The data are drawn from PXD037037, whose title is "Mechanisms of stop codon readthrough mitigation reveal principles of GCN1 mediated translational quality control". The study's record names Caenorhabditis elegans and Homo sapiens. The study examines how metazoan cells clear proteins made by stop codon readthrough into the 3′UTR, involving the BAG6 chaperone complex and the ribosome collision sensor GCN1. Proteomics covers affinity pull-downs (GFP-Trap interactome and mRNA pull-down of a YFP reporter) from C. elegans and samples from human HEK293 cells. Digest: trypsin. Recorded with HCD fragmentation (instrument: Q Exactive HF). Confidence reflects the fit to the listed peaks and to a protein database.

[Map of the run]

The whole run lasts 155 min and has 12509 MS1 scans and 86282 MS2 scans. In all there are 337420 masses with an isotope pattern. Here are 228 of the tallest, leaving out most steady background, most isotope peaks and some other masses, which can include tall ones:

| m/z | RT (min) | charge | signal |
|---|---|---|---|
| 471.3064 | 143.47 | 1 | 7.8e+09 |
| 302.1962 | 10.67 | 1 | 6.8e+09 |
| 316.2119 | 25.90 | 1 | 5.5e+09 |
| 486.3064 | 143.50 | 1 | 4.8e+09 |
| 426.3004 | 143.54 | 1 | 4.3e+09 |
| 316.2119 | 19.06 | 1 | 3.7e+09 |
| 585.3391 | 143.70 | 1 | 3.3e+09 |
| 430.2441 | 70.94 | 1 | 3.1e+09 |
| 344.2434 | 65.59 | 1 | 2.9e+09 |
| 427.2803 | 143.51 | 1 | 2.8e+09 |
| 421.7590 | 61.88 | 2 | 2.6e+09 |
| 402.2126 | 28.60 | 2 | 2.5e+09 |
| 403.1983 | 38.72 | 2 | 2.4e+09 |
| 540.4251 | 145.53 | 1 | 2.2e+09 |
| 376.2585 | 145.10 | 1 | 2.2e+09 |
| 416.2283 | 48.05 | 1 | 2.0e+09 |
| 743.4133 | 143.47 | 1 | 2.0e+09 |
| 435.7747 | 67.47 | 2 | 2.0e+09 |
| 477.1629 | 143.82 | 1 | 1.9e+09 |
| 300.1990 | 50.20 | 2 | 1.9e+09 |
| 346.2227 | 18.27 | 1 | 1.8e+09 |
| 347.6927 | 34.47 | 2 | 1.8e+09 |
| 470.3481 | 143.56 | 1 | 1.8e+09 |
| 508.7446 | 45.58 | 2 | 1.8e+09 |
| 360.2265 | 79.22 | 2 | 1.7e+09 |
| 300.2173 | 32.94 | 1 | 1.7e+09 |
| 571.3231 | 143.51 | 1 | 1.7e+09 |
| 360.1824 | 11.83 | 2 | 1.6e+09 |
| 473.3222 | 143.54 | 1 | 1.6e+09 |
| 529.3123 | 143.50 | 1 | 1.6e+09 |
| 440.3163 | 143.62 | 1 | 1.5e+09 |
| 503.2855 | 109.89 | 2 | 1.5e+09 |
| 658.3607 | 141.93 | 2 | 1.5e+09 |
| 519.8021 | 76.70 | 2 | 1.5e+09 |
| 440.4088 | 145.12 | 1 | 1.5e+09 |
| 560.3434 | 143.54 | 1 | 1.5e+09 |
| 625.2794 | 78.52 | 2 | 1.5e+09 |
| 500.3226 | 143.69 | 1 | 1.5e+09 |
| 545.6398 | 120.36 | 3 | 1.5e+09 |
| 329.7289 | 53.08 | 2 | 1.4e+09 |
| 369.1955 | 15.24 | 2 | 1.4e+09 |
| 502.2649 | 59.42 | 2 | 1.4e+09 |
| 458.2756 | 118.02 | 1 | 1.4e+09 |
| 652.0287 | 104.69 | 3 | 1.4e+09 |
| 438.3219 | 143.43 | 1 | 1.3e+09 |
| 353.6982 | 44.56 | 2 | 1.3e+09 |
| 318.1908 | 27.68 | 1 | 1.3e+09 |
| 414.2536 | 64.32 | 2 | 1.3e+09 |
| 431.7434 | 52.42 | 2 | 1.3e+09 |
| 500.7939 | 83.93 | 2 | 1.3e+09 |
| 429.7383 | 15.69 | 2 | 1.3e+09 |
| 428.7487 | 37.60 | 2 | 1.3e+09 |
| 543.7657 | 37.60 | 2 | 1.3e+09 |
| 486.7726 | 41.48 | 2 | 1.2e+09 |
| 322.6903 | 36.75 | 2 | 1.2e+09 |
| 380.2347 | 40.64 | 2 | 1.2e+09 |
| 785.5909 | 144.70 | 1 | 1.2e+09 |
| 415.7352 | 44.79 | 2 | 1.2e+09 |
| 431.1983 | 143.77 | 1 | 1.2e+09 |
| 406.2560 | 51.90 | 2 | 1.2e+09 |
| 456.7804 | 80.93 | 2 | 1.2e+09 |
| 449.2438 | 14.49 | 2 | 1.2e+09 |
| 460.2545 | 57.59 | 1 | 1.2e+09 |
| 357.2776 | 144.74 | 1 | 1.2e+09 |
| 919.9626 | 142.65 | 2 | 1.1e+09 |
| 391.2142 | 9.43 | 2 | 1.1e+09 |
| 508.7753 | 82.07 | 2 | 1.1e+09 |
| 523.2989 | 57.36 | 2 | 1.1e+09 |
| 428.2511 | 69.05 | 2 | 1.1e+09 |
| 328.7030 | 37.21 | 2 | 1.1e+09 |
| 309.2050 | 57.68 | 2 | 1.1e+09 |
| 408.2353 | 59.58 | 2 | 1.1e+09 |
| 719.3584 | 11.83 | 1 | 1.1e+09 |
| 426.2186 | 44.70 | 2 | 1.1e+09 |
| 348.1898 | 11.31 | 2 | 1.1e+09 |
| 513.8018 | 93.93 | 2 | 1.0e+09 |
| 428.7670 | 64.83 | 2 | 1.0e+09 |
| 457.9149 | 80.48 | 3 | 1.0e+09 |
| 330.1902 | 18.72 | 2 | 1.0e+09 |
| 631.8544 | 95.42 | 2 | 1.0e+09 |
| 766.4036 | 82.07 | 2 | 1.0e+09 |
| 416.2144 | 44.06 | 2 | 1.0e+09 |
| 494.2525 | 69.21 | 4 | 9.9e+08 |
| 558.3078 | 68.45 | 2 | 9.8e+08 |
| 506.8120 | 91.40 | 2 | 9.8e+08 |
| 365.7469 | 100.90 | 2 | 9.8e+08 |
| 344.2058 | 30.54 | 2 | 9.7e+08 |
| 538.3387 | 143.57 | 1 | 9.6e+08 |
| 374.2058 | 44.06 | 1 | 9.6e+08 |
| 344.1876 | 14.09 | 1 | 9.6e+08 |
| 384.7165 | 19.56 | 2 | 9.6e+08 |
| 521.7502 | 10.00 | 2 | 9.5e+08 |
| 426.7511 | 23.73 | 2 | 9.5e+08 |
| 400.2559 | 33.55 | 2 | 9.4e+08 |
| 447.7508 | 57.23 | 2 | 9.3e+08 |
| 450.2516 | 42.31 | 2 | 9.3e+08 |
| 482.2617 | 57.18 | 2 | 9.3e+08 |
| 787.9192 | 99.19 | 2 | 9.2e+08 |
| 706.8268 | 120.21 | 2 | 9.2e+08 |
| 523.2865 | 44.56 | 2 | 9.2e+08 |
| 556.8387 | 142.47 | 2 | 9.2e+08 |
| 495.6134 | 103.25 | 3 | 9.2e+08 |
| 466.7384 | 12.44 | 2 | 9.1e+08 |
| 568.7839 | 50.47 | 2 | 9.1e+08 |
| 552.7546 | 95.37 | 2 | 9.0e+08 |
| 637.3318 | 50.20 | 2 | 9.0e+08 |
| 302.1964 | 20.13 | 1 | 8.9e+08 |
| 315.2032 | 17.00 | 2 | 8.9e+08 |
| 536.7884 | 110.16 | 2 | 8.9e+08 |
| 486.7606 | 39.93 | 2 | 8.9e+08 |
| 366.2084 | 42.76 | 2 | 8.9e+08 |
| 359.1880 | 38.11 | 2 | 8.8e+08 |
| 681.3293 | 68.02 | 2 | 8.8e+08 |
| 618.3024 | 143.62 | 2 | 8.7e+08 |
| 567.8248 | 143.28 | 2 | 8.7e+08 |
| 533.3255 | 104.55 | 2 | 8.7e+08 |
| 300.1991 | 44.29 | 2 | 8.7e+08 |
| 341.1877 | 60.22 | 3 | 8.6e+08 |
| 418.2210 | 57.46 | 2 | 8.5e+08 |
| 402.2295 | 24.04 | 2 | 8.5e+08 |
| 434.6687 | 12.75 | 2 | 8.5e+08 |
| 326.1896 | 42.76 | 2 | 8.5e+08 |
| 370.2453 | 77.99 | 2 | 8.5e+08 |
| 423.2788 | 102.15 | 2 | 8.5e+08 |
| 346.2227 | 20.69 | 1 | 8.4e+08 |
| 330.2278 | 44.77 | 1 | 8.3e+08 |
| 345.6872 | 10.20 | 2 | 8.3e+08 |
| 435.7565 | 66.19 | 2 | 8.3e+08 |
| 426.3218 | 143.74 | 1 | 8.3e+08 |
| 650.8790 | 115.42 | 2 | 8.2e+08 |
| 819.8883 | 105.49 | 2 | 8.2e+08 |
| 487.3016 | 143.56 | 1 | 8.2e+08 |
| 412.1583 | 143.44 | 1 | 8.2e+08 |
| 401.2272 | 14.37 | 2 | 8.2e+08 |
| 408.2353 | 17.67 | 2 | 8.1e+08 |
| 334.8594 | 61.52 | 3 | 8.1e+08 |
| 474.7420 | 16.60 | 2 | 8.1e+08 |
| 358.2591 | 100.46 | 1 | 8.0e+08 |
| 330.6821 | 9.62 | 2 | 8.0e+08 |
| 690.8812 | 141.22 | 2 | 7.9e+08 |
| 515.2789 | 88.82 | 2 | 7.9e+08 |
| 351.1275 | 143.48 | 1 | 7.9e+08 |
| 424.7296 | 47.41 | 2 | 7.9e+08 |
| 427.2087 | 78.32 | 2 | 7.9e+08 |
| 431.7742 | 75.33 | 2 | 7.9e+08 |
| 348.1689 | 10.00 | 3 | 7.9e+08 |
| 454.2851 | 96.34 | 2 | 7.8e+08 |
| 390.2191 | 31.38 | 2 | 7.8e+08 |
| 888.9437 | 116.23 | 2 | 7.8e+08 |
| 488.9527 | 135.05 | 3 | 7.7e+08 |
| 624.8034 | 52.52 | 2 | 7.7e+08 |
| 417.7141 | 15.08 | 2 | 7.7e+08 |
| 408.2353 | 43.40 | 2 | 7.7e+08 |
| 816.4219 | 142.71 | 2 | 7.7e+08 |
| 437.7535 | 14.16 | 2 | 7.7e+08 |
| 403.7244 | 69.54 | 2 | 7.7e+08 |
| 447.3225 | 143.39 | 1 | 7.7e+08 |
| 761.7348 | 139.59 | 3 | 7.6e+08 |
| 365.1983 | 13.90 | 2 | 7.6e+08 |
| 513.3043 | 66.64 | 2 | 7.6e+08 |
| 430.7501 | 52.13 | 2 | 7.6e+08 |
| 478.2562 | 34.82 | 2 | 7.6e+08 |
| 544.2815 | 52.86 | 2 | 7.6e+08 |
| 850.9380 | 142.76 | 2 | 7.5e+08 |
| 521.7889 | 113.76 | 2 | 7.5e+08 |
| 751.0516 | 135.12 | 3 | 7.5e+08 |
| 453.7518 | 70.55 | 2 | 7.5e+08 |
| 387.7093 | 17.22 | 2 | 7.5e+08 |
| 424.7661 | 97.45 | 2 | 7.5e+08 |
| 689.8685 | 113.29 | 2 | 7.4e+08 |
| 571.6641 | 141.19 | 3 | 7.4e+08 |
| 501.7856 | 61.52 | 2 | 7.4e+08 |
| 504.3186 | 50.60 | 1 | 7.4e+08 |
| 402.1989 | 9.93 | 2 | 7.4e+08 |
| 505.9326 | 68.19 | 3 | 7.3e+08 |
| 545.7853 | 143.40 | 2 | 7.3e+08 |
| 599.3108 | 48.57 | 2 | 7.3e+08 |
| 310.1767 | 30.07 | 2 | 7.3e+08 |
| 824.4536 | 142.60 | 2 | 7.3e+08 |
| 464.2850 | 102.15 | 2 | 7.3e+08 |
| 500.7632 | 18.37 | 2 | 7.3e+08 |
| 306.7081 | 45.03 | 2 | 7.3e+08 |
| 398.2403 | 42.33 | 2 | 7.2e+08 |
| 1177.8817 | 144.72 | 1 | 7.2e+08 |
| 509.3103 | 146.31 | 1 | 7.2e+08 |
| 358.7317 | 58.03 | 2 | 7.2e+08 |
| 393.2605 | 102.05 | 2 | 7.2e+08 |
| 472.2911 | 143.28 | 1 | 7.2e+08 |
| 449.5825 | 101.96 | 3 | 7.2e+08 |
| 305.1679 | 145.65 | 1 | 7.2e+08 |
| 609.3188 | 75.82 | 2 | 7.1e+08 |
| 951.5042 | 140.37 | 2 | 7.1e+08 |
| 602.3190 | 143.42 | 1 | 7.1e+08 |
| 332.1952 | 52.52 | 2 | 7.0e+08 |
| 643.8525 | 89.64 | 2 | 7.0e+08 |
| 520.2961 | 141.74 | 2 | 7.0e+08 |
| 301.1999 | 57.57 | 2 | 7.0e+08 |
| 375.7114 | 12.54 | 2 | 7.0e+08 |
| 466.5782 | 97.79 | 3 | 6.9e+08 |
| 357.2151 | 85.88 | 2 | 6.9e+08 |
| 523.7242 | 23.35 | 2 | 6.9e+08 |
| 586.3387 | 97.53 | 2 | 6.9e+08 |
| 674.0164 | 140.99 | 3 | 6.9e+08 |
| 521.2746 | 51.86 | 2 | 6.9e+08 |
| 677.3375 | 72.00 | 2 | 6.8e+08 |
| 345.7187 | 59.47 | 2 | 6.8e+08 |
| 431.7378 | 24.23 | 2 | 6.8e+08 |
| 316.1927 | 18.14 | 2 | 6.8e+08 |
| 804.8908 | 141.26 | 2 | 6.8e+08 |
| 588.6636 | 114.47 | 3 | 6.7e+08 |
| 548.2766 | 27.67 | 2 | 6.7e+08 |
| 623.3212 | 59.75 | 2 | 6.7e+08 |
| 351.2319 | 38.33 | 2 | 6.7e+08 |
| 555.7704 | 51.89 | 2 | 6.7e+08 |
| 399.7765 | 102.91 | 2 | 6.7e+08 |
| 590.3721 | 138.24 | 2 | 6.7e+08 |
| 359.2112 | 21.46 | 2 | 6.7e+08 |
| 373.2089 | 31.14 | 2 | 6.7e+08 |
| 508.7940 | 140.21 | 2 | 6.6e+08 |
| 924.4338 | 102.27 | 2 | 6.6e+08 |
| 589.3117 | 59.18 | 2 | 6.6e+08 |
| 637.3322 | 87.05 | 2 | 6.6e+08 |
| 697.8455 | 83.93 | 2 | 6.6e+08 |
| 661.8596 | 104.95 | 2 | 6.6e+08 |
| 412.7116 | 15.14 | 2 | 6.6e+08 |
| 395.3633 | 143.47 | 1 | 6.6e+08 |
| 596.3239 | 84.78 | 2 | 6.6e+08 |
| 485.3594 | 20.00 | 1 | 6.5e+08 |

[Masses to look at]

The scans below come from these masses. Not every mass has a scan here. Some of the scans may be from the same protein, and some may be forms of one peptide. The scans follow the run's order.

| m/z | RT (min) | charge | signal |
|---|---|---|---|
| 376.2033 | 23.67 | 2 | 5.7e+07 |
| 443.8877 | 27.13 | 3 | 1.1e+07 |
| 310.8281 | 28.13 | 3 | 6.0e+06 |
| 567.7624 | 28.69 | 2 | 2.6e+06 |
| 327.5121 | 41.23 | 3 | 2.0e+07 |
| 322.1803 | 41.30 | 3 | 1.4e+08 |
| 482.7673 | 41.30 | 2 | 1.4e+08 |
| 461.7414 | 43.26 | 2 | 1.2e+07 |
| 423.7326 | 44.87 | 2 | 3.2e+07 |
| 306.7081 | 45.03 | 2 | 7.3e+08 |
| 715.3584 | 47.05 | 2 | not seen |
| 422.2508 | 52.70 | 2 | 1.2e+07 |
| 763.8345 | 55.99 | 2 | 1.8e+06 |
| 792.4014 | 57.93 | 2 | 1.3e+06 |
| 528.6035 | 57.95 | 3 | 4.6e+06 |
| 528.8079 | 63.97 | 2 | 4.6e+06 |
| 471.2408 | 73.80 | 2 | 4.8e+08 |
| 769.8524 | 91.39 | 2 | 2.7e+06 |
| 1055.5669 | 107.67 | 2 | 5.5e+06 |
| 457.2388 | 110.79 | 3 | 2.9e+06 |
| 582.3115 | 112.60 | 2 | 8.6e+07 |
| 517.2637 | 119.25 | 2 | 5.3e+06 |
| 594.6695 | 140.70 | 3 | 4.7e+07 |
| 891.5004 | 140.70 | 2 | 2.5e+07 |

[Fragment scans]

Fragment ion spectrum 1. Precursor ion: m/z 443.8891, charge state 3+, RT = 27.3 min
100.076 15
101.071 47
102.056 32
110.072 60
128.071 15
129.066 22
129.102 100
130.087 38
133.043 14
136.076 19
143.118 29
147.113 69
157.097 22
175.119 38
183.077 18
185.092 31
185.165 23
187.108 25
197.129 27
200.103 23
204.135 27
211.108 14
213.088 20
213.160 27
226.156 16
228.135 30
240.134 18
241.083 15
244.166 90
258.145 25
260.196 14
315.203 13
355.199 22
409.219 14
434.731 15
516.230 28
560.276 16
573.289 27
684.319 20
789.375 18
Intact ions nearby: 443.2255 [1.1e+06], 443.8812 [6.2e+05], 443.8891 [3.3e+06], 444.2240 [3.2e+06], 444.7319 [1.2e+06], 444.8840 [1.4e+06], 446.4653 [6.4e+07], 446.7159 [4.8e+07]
What it could be:
* KEEELQAEEPK (99%)
Peak identities: 101.071 is immonium Q; 102.056 is immonium E; 129.102 is y1-H2O; 130.087 is y1-NH3; 147.113 is y1; 185.092 is b3-H2O^2+; 187.108 is y3^2+; 226.156 is y2-H2O; 240.134 is b2-H2O; 244.166 is y2; 258.145 is b2; 355.199 is y3-H2O; 516.230 is b4; 573.289 is y5; 684.319 is y6-NH3

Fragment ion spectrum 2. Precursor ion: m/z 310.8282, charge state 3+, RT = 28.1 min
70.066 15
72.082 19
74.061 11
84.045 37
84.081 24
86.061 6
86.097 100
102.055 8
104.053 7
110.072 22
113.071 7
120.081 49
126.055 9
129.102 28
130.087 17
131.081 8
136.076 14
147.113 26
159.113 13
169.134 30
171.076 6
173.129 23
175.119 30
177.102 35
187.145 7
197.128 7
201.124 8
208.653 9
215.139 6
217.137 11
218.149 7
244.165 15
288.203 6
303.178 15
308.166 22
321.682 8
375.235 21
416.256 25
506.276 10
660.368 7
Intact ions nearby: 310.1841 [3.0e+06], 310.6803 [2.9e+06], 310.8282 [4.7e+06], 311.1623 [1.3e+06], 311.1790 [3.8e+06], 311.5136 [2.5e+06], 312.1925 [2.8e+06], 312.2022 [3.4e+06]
What it could be:
* ESVHFSPK (90%)
Peak identities: 70.066 is immonium P; 72.082 is immonium V; 74.061 is y1^2+; 84.045 is immonium E-H2O; 84.081 is immonium K-NH3; 102.055 is a1; 110.072 is immonium H; 120.081 is immonium F; 129.102 is y1-H2O; 130.087 is y1-NH3; 147.113 is y1; 244.165 is y2; 308.166 is y5^2+

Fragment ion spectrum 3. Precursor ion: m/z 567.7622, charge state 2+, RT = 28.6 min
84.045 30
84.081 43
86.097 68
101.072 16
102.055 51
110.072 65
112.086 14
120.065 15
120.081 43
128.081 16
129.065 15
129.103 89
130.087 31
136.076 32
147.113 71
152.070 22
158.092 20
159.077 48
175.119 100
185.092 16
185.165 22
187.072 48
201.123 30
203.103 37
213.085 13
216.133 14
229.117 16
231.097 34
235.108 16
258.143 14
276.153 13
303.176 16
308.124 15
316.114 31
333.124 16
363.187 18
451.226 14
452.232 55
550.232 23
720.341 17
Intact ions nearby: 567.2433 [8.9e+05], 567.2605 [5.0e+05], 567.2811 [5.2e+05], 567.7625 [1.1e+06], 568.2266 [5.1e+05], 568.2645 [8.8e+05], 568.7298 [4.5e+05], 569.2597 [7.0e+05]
What it could be:
* DAEVVEESKE (90%)
Peak identities: 84.045 is immonium E-H2O; 84.081 is immonium K-NH3; 102.055 is immonium E; 159.077 is a2; 187.072 is b2; 258.143 is y2-H2O; 276.153 is y2; 316.114 is b3; 363.187 is y3; 720.341 is y6

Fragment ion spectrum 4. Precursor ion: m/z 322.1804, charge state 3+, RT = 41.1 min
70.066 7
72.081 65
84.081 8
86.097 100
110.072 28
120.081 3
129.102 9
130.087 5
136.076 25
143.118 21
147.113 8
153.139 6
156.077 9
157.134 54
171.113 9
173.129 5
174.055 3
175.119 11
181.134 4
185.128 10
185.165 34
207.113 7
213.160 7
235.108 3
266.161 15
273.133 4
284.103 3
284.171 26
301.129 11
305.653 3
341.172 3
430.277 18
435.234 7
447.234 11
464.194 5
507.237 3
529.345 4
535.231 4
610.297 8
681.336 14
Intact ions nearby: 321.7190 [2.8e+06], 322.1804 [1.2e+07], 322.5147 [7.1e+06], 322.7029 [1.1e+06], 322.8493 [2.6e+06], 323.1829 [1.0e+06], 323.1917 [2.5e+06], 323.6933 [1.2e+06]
What it could be:
* ALVAYYHK (99%)
Peak identities: 72.081 is immonium V; 84.081 is immonium K-NH3; 86.097 is immonium L/I; 110.072 is immonium H; 129.102 is y1-H2O; 130.087 is y1-NH3; 136.076 is immonium Y; 143.118 is internal VA-CO; 147.113 is y1; 157.134 is a2; 171.113 is internal VA; 185.128 is b2; 185.165 is internal LV-CO; 207.113 is internal AY-CO; 213.160 is internal LV; 235.108 is internal AY; 266.161 is y2-H2O; 273.133 is internal YH-CO; 284.171 is y2; 301.129 is internal YH; 305.653 is y4^2+; 341.172 is y5^2+; 447.234 is y3; 464.194 is internal YYH; 535.231 is internal AYYH; 610.297 is y4; 681.336 is y5

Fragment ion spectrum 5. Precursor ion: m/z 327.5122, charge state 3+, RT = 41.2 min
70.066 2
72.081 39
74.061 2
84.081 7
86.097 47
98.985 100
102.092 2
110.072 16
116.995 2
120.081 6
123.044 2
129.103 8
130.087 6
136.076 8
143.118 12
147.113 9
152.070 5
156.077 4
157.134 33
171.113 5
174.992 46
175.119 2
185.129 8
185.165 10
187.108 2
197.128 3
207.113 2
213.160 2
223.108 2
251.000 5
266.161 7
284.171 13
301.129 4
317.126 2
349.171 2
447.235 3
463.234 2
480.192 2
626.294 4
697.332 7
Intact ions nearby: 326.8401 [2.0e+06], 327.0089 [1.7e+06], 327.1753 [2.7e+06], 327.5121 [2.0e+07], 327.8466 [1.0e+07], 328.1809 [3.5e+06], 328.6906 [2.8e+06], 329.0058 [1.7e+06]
What it could be: no peptide assigned

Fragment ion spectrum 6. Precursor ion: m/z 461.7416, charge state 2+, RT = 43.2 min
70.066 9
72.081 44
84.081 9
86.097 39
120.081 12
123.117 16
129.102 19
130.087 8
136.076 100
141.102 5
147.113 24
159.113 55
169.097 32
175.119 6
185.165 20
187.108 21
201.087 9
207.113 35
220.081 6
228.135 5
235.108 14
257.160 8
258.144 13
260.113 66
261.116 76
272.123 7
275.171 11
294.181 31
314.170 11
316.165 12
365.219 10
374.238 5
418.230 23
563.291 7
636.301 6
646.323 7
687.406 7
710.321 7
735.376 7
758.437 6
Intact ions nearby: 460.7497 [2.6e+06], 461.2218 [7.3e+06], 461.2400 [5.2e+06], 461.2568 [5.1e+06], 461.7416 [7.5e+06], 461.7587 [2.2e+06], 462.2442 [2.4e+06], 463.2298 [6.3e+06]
What it could be:
* VLM(ox)GEVMK (75%)
* VLMGEVM(ox)K (5%)
The site of the modification is ambiguous.
Peak identities, taking the likeliest candidate: 72.081 is immonium V; 84.081 is immonium K-NH3; 86.097 is immonium L/I; 129.102 is y1-H2O; 130.087 is y1-NH3; 147.113 is y1; 185.165 is a2; 563.291 is y5; 646.323 is y6-CH4SO; 710.321 is y6

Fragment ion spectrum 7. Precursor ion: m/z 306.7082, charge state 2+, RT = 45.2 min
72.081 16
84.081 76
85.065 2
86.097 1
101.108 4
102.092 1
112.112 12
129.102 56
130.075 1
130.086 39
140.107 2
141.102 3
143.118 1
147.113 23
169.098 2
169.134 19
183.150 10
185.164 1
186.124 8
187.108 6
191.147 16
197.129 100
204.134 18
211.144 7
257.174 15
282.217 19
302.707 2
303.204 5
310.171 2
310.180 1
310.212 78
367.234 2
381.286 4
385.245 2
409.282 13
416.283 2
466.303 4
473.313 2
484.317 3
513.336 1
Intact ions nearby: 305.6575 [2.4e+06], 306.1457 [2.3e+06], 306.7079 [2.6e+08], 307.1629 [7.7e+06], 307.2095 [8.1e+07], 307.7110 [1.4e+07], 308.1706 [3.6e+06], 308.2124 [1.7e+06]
What it could be: unassigned

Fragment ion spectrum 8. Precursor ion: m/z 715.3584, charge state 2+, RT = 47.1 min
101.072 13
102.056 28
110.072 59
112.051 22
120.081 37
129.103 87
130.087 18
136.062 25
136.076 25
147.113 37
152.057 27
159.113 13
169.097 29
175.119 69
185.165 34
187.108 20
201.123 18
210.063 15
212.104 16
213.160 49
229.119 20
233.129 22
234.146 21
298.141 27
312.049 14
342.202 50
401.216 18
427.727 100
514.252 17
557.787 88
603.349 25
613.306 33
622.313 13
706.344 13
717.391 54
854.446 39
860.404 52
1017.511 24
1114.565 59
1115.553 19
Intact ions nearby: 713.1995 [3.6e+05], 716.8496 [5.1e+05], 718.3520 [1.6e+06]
What it could be:
* VSEPYHNSIVER (99%)
Peak identities: 102.056 is immonium E; 110.072 is immonium H; 136.076 is immonium Y; 159.113 is a2; 169.097 is b2-H2O; 175.119 is y1; 185.165 is internal IV-CO; 187.108 is b2; 201.123 is internal SI; 213.160 is internal IV; 229.119 is internal VE; 298.141 is b3-H2O; 342.202 is internal IVE; 427.727 is y7^2+; 514.252 is b9^2+; 557.787 is y9^2+; 603.349 is y5; 613.306 is y10-H2O^2+; 622.313 is y10^2+; 706.344 is prec-H2O^2+; 717.391 is y6; 854.446 is y7; 1017.511 is y8; 1114.565 is y9

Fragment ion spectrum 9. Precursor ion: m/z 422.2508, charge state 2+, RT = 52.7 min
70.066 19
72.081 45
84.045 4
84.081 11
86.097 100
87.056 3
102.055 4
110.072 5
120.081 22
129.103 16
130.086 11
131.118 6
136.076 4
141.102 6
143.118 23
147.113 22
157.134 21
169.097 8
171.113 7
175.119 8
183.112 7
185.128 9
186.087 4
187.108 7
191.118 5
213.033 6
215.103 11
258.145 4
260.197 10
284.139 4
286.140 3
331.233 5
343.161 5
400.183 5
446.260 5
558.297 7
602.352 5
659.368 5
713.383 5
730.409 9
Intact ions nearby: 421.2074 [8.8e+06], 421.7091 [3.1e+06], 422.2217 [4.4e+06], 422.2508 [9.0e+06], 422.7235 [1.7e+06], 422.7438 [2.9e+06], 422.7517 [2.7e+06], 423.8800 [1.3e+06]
What it could be:
* LANVDALK (99%)
Peak identities: 72.081 is immonium V; 84.081 is immonium K-NH3; 86.097 is immonium L/I; 87.056 is immonium N; 129.103 is y1-H2O; 130.086 is y1-NH3; 147.113 is y1; 157.134 is a2; 185.128 is b2; 186.087 is internal AN; 187.108 is internal VD-CO; 215.103 is internal VD; 260.197 is y2; 286.140 is internal VDA; 331.233 is y3; 400.183 is internal ANVD; 446.260 is y4; 659.368 is y6; 713.383 is y7-NH3; 730.409 is y7

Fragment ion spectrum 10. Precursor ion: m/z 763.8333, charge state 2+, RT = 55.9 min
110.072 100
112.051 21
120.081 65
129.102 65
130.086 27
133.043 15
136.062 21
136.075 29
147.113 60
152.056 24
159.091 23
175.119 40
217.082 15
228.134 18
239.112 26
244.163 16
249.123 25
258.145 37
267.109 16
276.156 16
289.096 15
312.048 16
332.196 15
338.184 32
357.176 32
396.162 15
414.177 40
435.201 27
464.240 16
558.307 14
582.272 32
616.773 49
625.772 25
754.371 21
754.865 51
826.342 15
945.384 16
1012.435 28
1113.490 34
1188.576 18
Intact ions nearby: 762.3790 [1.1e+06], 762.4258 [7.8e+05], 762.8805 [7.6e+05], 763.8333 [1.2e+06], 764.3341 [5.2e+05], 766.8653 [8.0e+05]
What it could be:
* FEHTSVEDFC(cam)QK (99%)
Peak identities: 110.072 is immonium H; 120.081 is immonium F; 129.102 is y1-H2O; 130.086 is y1-NH3; 133.043 is immonium C(cam); 147.113 is y1; 239.112 is internal HT; 249.123 is a2; 258.145 is y2-NH3; 267.109 is internal EH; 289.096 is internal C(cam)Q; 396.162 is b3-H2O; 414.177 is b3; 435.201 is y3; 582.272 is y4; 616.773 is y10-H2O^2+; 625.772 is y10^2+; 826.342 is y6; 945.384 is b8; 1012.435 is y8; 1113.490 is y9

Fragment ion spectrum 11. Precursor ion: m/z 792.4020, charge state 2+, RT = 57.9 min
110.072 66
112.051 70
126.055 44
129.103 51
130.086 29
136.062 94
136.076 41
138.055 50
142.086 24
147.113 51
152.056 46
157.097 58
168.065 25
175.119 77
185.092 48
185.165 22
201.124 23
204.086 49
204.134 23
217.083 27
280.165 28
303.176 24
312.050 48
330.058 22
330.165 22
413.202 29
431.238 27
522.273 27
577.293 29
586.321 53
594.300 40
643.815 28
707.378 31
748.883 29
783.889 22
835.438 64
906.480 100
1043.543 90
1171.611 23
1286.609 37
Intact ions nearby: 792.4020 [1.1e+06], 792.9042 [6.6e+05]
What it could be:
* SPLDQHAQLYQQR (99%)
Peak identities: 110.072 is immonium H; 136.076 is immonium Y; 157.097 is a2; 175.119 is y1; 185.092 is b2; 280.165 is b3-H2O; 303.176 is y2; 413.202 is b4; 431.238 is y3; 522.273 is y8^2+; 577.293 is b10^2+; 594.300 is y4; 643.815 is y10^2+; 707.378 is y5; 748.883 is y12^2+; 783.889 is prec-NH3^2+; 835.438 is y6; 906.480 is y7; 1043.543 is y8; 1171.611 is y9; 1286.609 is y10

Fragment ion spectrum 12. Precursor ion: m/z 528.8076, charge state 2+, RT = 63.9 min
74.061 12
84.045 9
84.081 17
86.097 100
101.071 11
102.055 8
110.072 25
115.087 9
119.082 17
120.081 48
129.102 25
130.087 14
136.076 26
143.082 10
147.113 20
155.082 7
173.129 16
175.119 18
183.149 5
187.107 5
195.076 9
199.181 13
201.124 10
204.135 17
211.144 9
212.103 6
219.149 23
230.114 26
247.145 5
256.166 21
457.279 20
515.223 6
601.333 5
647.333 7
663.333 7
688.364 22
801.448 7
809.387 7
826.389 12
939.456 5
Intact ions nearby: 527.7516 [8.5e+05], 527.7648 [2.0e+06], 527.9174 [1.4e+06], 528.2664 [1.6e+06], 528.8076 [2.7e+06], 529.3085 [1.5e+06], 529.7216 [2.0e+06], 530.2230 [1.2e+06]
What it could be:
* AALLSGSPGVGK (99%)
Peak identities: 84.081 is immonium K-NH3; 86.097 is immonium L/I; 115.087 is a2; 129.102 is y1-H2O; 130.087 is y1-NH3; 143.082 is b2; 147.113 is y1; 187.107 is y2-NH3; 204.135 is y2; 256.166 is b3; 457.279 is y5; 601.333 is y7; 688.364 is y8; 801.448 is y9

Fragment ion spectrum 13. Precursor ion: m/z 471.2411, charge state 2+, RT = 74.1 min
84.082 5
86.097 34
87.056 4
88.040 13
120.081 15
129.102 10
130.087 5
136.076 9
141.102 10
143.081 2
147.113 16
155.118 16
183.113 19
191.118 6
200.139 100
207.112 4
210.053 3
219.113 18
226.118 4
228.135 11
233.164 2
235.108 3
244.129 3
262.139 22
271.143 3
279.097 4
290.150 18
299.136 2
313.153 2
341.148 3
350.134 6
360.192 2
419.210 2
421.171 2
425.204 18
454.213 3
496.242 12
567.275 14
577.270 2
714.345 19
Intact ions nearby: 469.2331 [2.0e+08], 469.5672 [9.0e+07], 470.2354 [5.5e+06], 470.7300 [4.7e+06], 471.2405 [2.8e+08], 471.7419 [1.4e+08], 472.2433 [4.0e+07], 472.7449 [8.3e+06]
What it could be:
* NIFAAYDK (99%)
Peak identities: 84.082 is immonium K-NH3; 86.097 is immonium L/I; 87.056 is a1; 88.040 is immonium D; 120.081 is immonium F; 129.102 is y1-H2O; 130.087 is y1-NH3; 136.076 is immonium Y; 143.081 is internal AA; 147.113 is y1; 191.118 is internal FA-CO; 200.139 is a2; 207.112 is internal AY-CO; 219.113 is internal FA; 228.135 is b2; 235.108 is internal AY; 244.129 is y2-H2O; 262.139 is y2; 279.097 is internal YD; 290.150 is internal FAA; 350.134 is internal AYD; 421.171 is internal AAYD; 425.204 is y3; 496.242 is y4; 567.275 is y5; 714.345 is y6

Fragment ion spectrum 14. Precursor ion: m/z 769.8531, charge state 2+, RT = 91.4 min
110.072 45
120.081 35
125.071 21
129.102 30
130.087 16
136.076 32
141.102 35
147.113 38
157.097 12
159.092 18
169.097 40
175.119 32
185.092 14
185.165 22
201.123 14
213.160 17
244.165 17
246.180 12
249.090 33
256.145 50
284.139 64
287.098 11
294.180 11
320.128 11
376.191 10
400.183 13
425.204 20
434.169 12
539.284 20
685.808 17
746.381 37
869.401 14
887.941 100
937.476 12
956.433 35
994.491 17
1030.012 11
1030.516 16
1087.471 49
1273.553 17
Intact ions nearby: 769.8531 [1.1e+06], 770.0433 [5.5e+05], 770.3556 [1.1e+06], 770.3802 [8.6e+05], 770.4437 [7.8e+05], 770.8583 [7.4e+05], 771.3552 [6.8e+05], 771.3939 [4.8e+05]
What it could be:
* PAPWMSSQDGTSFK (99%)
Peak identities: 120.081 is immonium F; 129.102 is y1-H2O; 130.087 is y1-NH3; 141.102 is a2; 147.113 is y1; 159.092 is immonium W; 169.097 is b2; 294.180 is y2; 434.169 is internal MSSQ; 539.284 is y5; 685.808 is y12^2+; 869.401 is y8; 956.433 is y9; 1087.471 is y10; 1273.553 is y11

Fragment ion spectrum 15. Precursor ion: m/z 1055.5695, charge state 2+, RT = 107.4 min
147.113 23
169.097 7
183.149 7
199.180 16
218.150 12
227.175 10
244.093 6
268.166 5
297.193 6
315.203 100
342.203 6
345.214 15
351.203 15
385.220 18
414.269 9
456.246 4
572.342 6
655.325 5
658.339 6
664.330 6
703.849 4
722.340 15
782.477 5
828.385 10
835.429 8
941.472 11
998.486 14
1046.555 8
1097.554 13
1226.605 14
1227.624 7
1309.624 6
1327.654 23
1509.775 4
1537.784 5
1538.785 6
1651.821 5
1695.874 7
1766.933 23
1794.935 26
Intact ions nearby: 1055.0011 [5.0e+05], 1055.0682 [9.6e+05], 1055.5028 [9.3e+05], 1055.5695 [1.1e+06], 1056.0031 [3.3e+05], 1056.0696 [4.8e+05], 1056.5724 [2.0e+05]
What it could be: unidentified
Some peaks fit a peptide that may have been co-isolated: RLDGEQEIGVETPIGTVPAK (2+), giving 147.113 is y1; 218.150 is y2; 315.203 is y3; 385.220 is b3; 414.269 is y4; 572.342 is y6; 782.477 is y8; 828.385 is b7; 941.472 is b8; 998.486 is b9; 1097.554 is b10; 1226.605 is b11; 1327.654 is b12; 1537.784 is b14; 1794.935 is b17

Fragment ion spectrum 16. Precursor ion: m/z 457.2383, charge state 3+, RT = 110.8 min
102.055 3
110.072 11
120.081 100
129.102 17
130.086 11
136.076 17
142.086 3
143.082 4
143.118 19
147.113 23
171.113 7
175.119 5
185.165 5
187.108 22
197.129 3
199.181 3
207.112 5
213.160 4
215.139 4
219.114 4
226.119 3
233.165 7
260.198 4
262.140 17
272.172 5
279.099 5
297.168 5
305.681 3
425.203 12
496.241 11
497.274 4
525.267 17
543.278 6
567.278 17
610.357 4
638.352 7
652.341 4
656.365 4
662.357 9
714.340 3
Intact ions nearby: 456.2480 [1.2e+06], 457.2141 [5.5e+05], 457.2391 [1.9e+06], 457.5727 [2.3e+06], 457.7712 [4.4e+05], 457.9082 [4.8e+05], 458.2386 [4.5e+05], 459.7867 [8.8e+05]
Relative to scan 13, this peptide measures about 428.23 Da heavier. The peaks in common include that scan's y1, y2, y3, y4, y5 and y6. Moved by the same mass: scan 13's b2 to 656.365 (b5 here).
What it could be:
* ELK(cm)NIFAAYDK (70%)
Peak identities: 102.055 is a1; 120.081 is immonium F; 129.102 is y1-H2O; 130.086 is y1-NH3; 136.076 is immonium Y; 143.082 is internal AA; 147.113 is y1; 215.139 is a2; 219.114 is internal FA; 262.140 is y2; 279.099 is internal YD; 425.203 is y3; 496.241 is y4; 525.267 is b4-H2O; 543.278 is b4; 567.278 is y5; 638.352 is b5-H2O; 656.365 is b5; 714.340 is y6

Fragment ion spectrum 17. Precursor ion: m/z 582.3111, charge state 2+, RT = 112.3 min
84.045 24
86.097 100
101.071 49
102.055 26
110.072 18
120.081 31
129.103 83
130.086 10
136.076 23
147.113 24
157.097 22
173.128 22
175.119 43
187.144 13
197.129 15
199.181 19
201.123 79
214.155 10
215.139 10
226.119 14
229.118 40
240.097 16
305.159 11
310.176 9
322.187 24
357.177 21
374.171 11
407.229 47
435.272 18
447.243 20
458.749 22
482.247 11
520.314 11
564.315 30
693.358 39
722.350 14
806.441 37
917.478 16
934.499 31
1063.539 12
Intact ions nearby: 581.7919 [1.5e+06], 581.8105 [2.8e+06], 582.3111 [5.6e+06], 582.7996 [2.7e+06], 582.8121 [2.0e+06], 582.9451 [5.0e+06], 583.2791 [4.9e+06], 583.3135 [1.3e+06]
What it could be:
* GVGGPFEIPYK (95%)
Peak identities: 84.045 is immonium E-H2O; 86.097 is immonium L/I; 102.055 is immonium E; 120.081 is immonium F; 129.103 is a2; 130.086 is y1-NH3; 136.076 is immonium Y; 147.113 is y1; 157.097 is b2; 310.176 is y2; 374.171 is internal PFE; 407.229 is y3; 447.243 is y7^2+; 520.314 is y4
Another precursor seems to contribute: VEQLEEIFR (2+), giving 175.119 is y1; 229.118 is b2; 322.187 is y2; 357.177 is b3; 435.272 is y3; 564.315 is y4; 693.358 is y5; 806.441 is y6; 934.499 is y7; 1063.539 is y8

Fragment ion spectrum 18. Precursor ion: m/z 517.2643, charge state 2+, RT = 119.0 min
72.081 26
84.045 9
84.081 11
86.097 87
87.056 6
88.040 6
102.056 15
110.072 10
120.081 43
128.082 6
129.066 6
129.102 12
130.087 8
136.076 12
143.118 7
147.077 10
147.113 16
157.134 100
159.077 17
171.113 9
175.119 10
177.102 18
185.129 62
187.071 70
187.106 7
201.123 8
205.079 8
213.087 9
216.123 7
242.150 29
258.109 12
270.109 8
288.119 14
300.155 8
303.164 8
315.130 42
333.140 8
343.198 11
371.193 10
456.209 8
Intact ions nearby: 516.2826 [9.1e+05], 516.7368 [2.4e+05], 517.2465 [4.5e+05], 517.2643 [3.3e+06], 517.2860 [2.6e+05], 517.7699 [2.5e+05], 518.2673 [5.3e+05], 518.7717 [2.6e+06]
What it could be: unidentified

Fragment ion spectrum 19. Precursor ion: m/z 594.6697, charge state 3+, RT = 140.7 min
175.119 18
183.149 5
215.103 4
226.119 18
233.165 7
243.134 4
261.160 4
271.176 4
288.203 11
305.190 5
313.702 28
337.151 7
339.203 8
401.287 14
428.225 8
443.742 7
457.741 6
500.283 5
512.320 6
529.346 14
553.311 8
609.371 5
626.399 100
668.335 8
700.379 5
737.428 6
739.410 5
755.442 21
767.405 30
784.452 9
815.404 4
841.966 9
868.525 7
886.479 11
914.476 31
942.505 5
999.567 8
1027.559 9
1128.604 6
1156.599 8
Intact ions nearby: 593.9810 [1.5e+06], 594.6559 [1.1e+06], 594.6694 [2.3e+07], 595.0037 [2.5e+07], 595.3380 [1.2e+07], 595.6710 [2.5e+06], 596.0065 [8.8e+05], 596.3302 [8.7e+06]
What it could be:
* VN(deam)GRPLEFLEPQILR (99%)
Peak identities: 175.119 is y1; 215.103 is b2; 226.119 is internal PQ; 233.165 is internal FL-CO; 243.134 is internal LE; 261.160 is internal FL; 271.176 is y2-NH3; 288.203 is y2; 305.190 is y5-NH3^2+; 313.702 is y5^2+; 339.203 is internal PQI; 401.287 is y3; 428.225 is b4; 457.741 is b8^2+; 512.320 is y4-NH3; 529.346 is y4; 609.371 is y5-NH3; 626.399 is y5; 737.428 is y6-H2O; 739.410 is a7; 755.442 is y6; 767.405 is b7; 784.452 is y13^2+; 841.966 is y14^2+; 868.525 is y7; 886.479 is a8; 914.476 is b8; 999.567 is a9; 1027.559 is b9; 1128.604 is a10; 1156.599 is b10

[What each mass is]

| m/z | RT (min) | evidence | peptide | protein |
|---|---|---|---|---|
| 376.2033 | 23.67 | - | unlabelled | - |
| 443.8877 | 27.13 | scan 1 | KEEELQAEEPK | ccar-1 |
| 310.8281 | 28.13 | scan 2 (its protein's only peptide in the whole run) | ESVHFSPK | mrpl-22 (rests on one peptide) |
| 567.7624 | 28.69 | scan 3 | DAEVVEESKE | ccar-1 |
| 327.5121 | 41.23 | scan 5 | unlabelled | - |
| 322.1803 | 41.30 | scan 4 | ALVAYYHK | rps-16 |
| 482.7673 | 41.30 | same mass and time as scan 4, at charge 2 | ALVAYYHK | rps-16 |
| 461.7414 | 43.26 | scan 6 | VLM(ox)GEVMK (site uncertain) | vha-14 |
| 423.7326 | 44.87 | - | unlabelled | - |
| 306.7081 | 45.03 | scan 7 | unlabelled | - |
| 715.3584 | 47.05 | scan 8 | VSEPYHNSIVER | daf-18 |
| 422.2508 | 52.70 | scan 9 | LANVDALK | ccar-1 |
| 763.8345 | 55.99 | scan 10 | FEHTSVEDFC(cam)QK | coq-3 |
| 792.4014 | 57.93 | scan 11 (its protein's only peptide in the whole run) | SPLDQHAQLYQQR | Apple domain-containing protein (Q22631) (rests on one peptide) |
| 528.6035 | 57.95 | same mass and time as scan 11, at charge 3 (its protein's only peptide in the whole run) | SPLDQHAQLYQQR | Apple domain-containing protein (Q22631) (rests on one peptide) |
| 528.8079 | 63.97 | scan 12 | AALLSGSPGVGK | rfc-1 |
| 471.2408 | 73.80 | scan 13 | NIFAAYDK | rps-16 |
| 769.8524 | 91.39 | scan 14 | PAPWMSSQDGTSFK | rfc-1 |
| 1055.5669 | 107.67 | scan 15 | unlabelled | - |
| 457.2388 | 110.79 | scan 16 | ELK(cm)NIFAAYDK (uncertain) | rps-16, if the peptide is right |
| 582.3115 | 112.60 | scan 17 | GVGGPFEIPYK | daf-18 |
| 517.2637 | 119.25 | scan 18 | unlabelled | - |
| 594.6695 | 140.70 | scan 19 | VN(deam)GRPLEFLEPQILR | rps-16 |
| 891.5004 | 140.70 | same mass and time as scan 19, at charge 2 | VN(deam)GRPLEFLEPQILR | rps-16 |

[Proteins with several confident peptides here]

- Scans 1, 3 and 9: 3 peptides of SAP domain-containing ribonucleoprotein (ccar-1, A0A0S4XR43). These scans cover residues 551-558, 597-607 and 1206-1215 of its 1215 residues.
- Scans 4, 13 and 19: 3 peptides of Small ribosomal subunit protein uS9 (rps-16, Q22054). These scans cover residues 32-46, 89-96 and 108-115 of its 144 residues. Scan 16 may belong here too.
- Scans 8 and 17: 2 peptides of Phosphatidylinositol 3,4,5-trisphosphate 3-phosphatase and dual-specificity protein phosphatase daf-18 (daf-18, G5EE01). These scans cover residues 33-44 and 486-496 of its 962 residues.
- Scans 12 and 14: 2 peptides of Replication factor C subunit 1 (rfc-1, Q18841). These scans cover residues 328-353 of its 839 residues.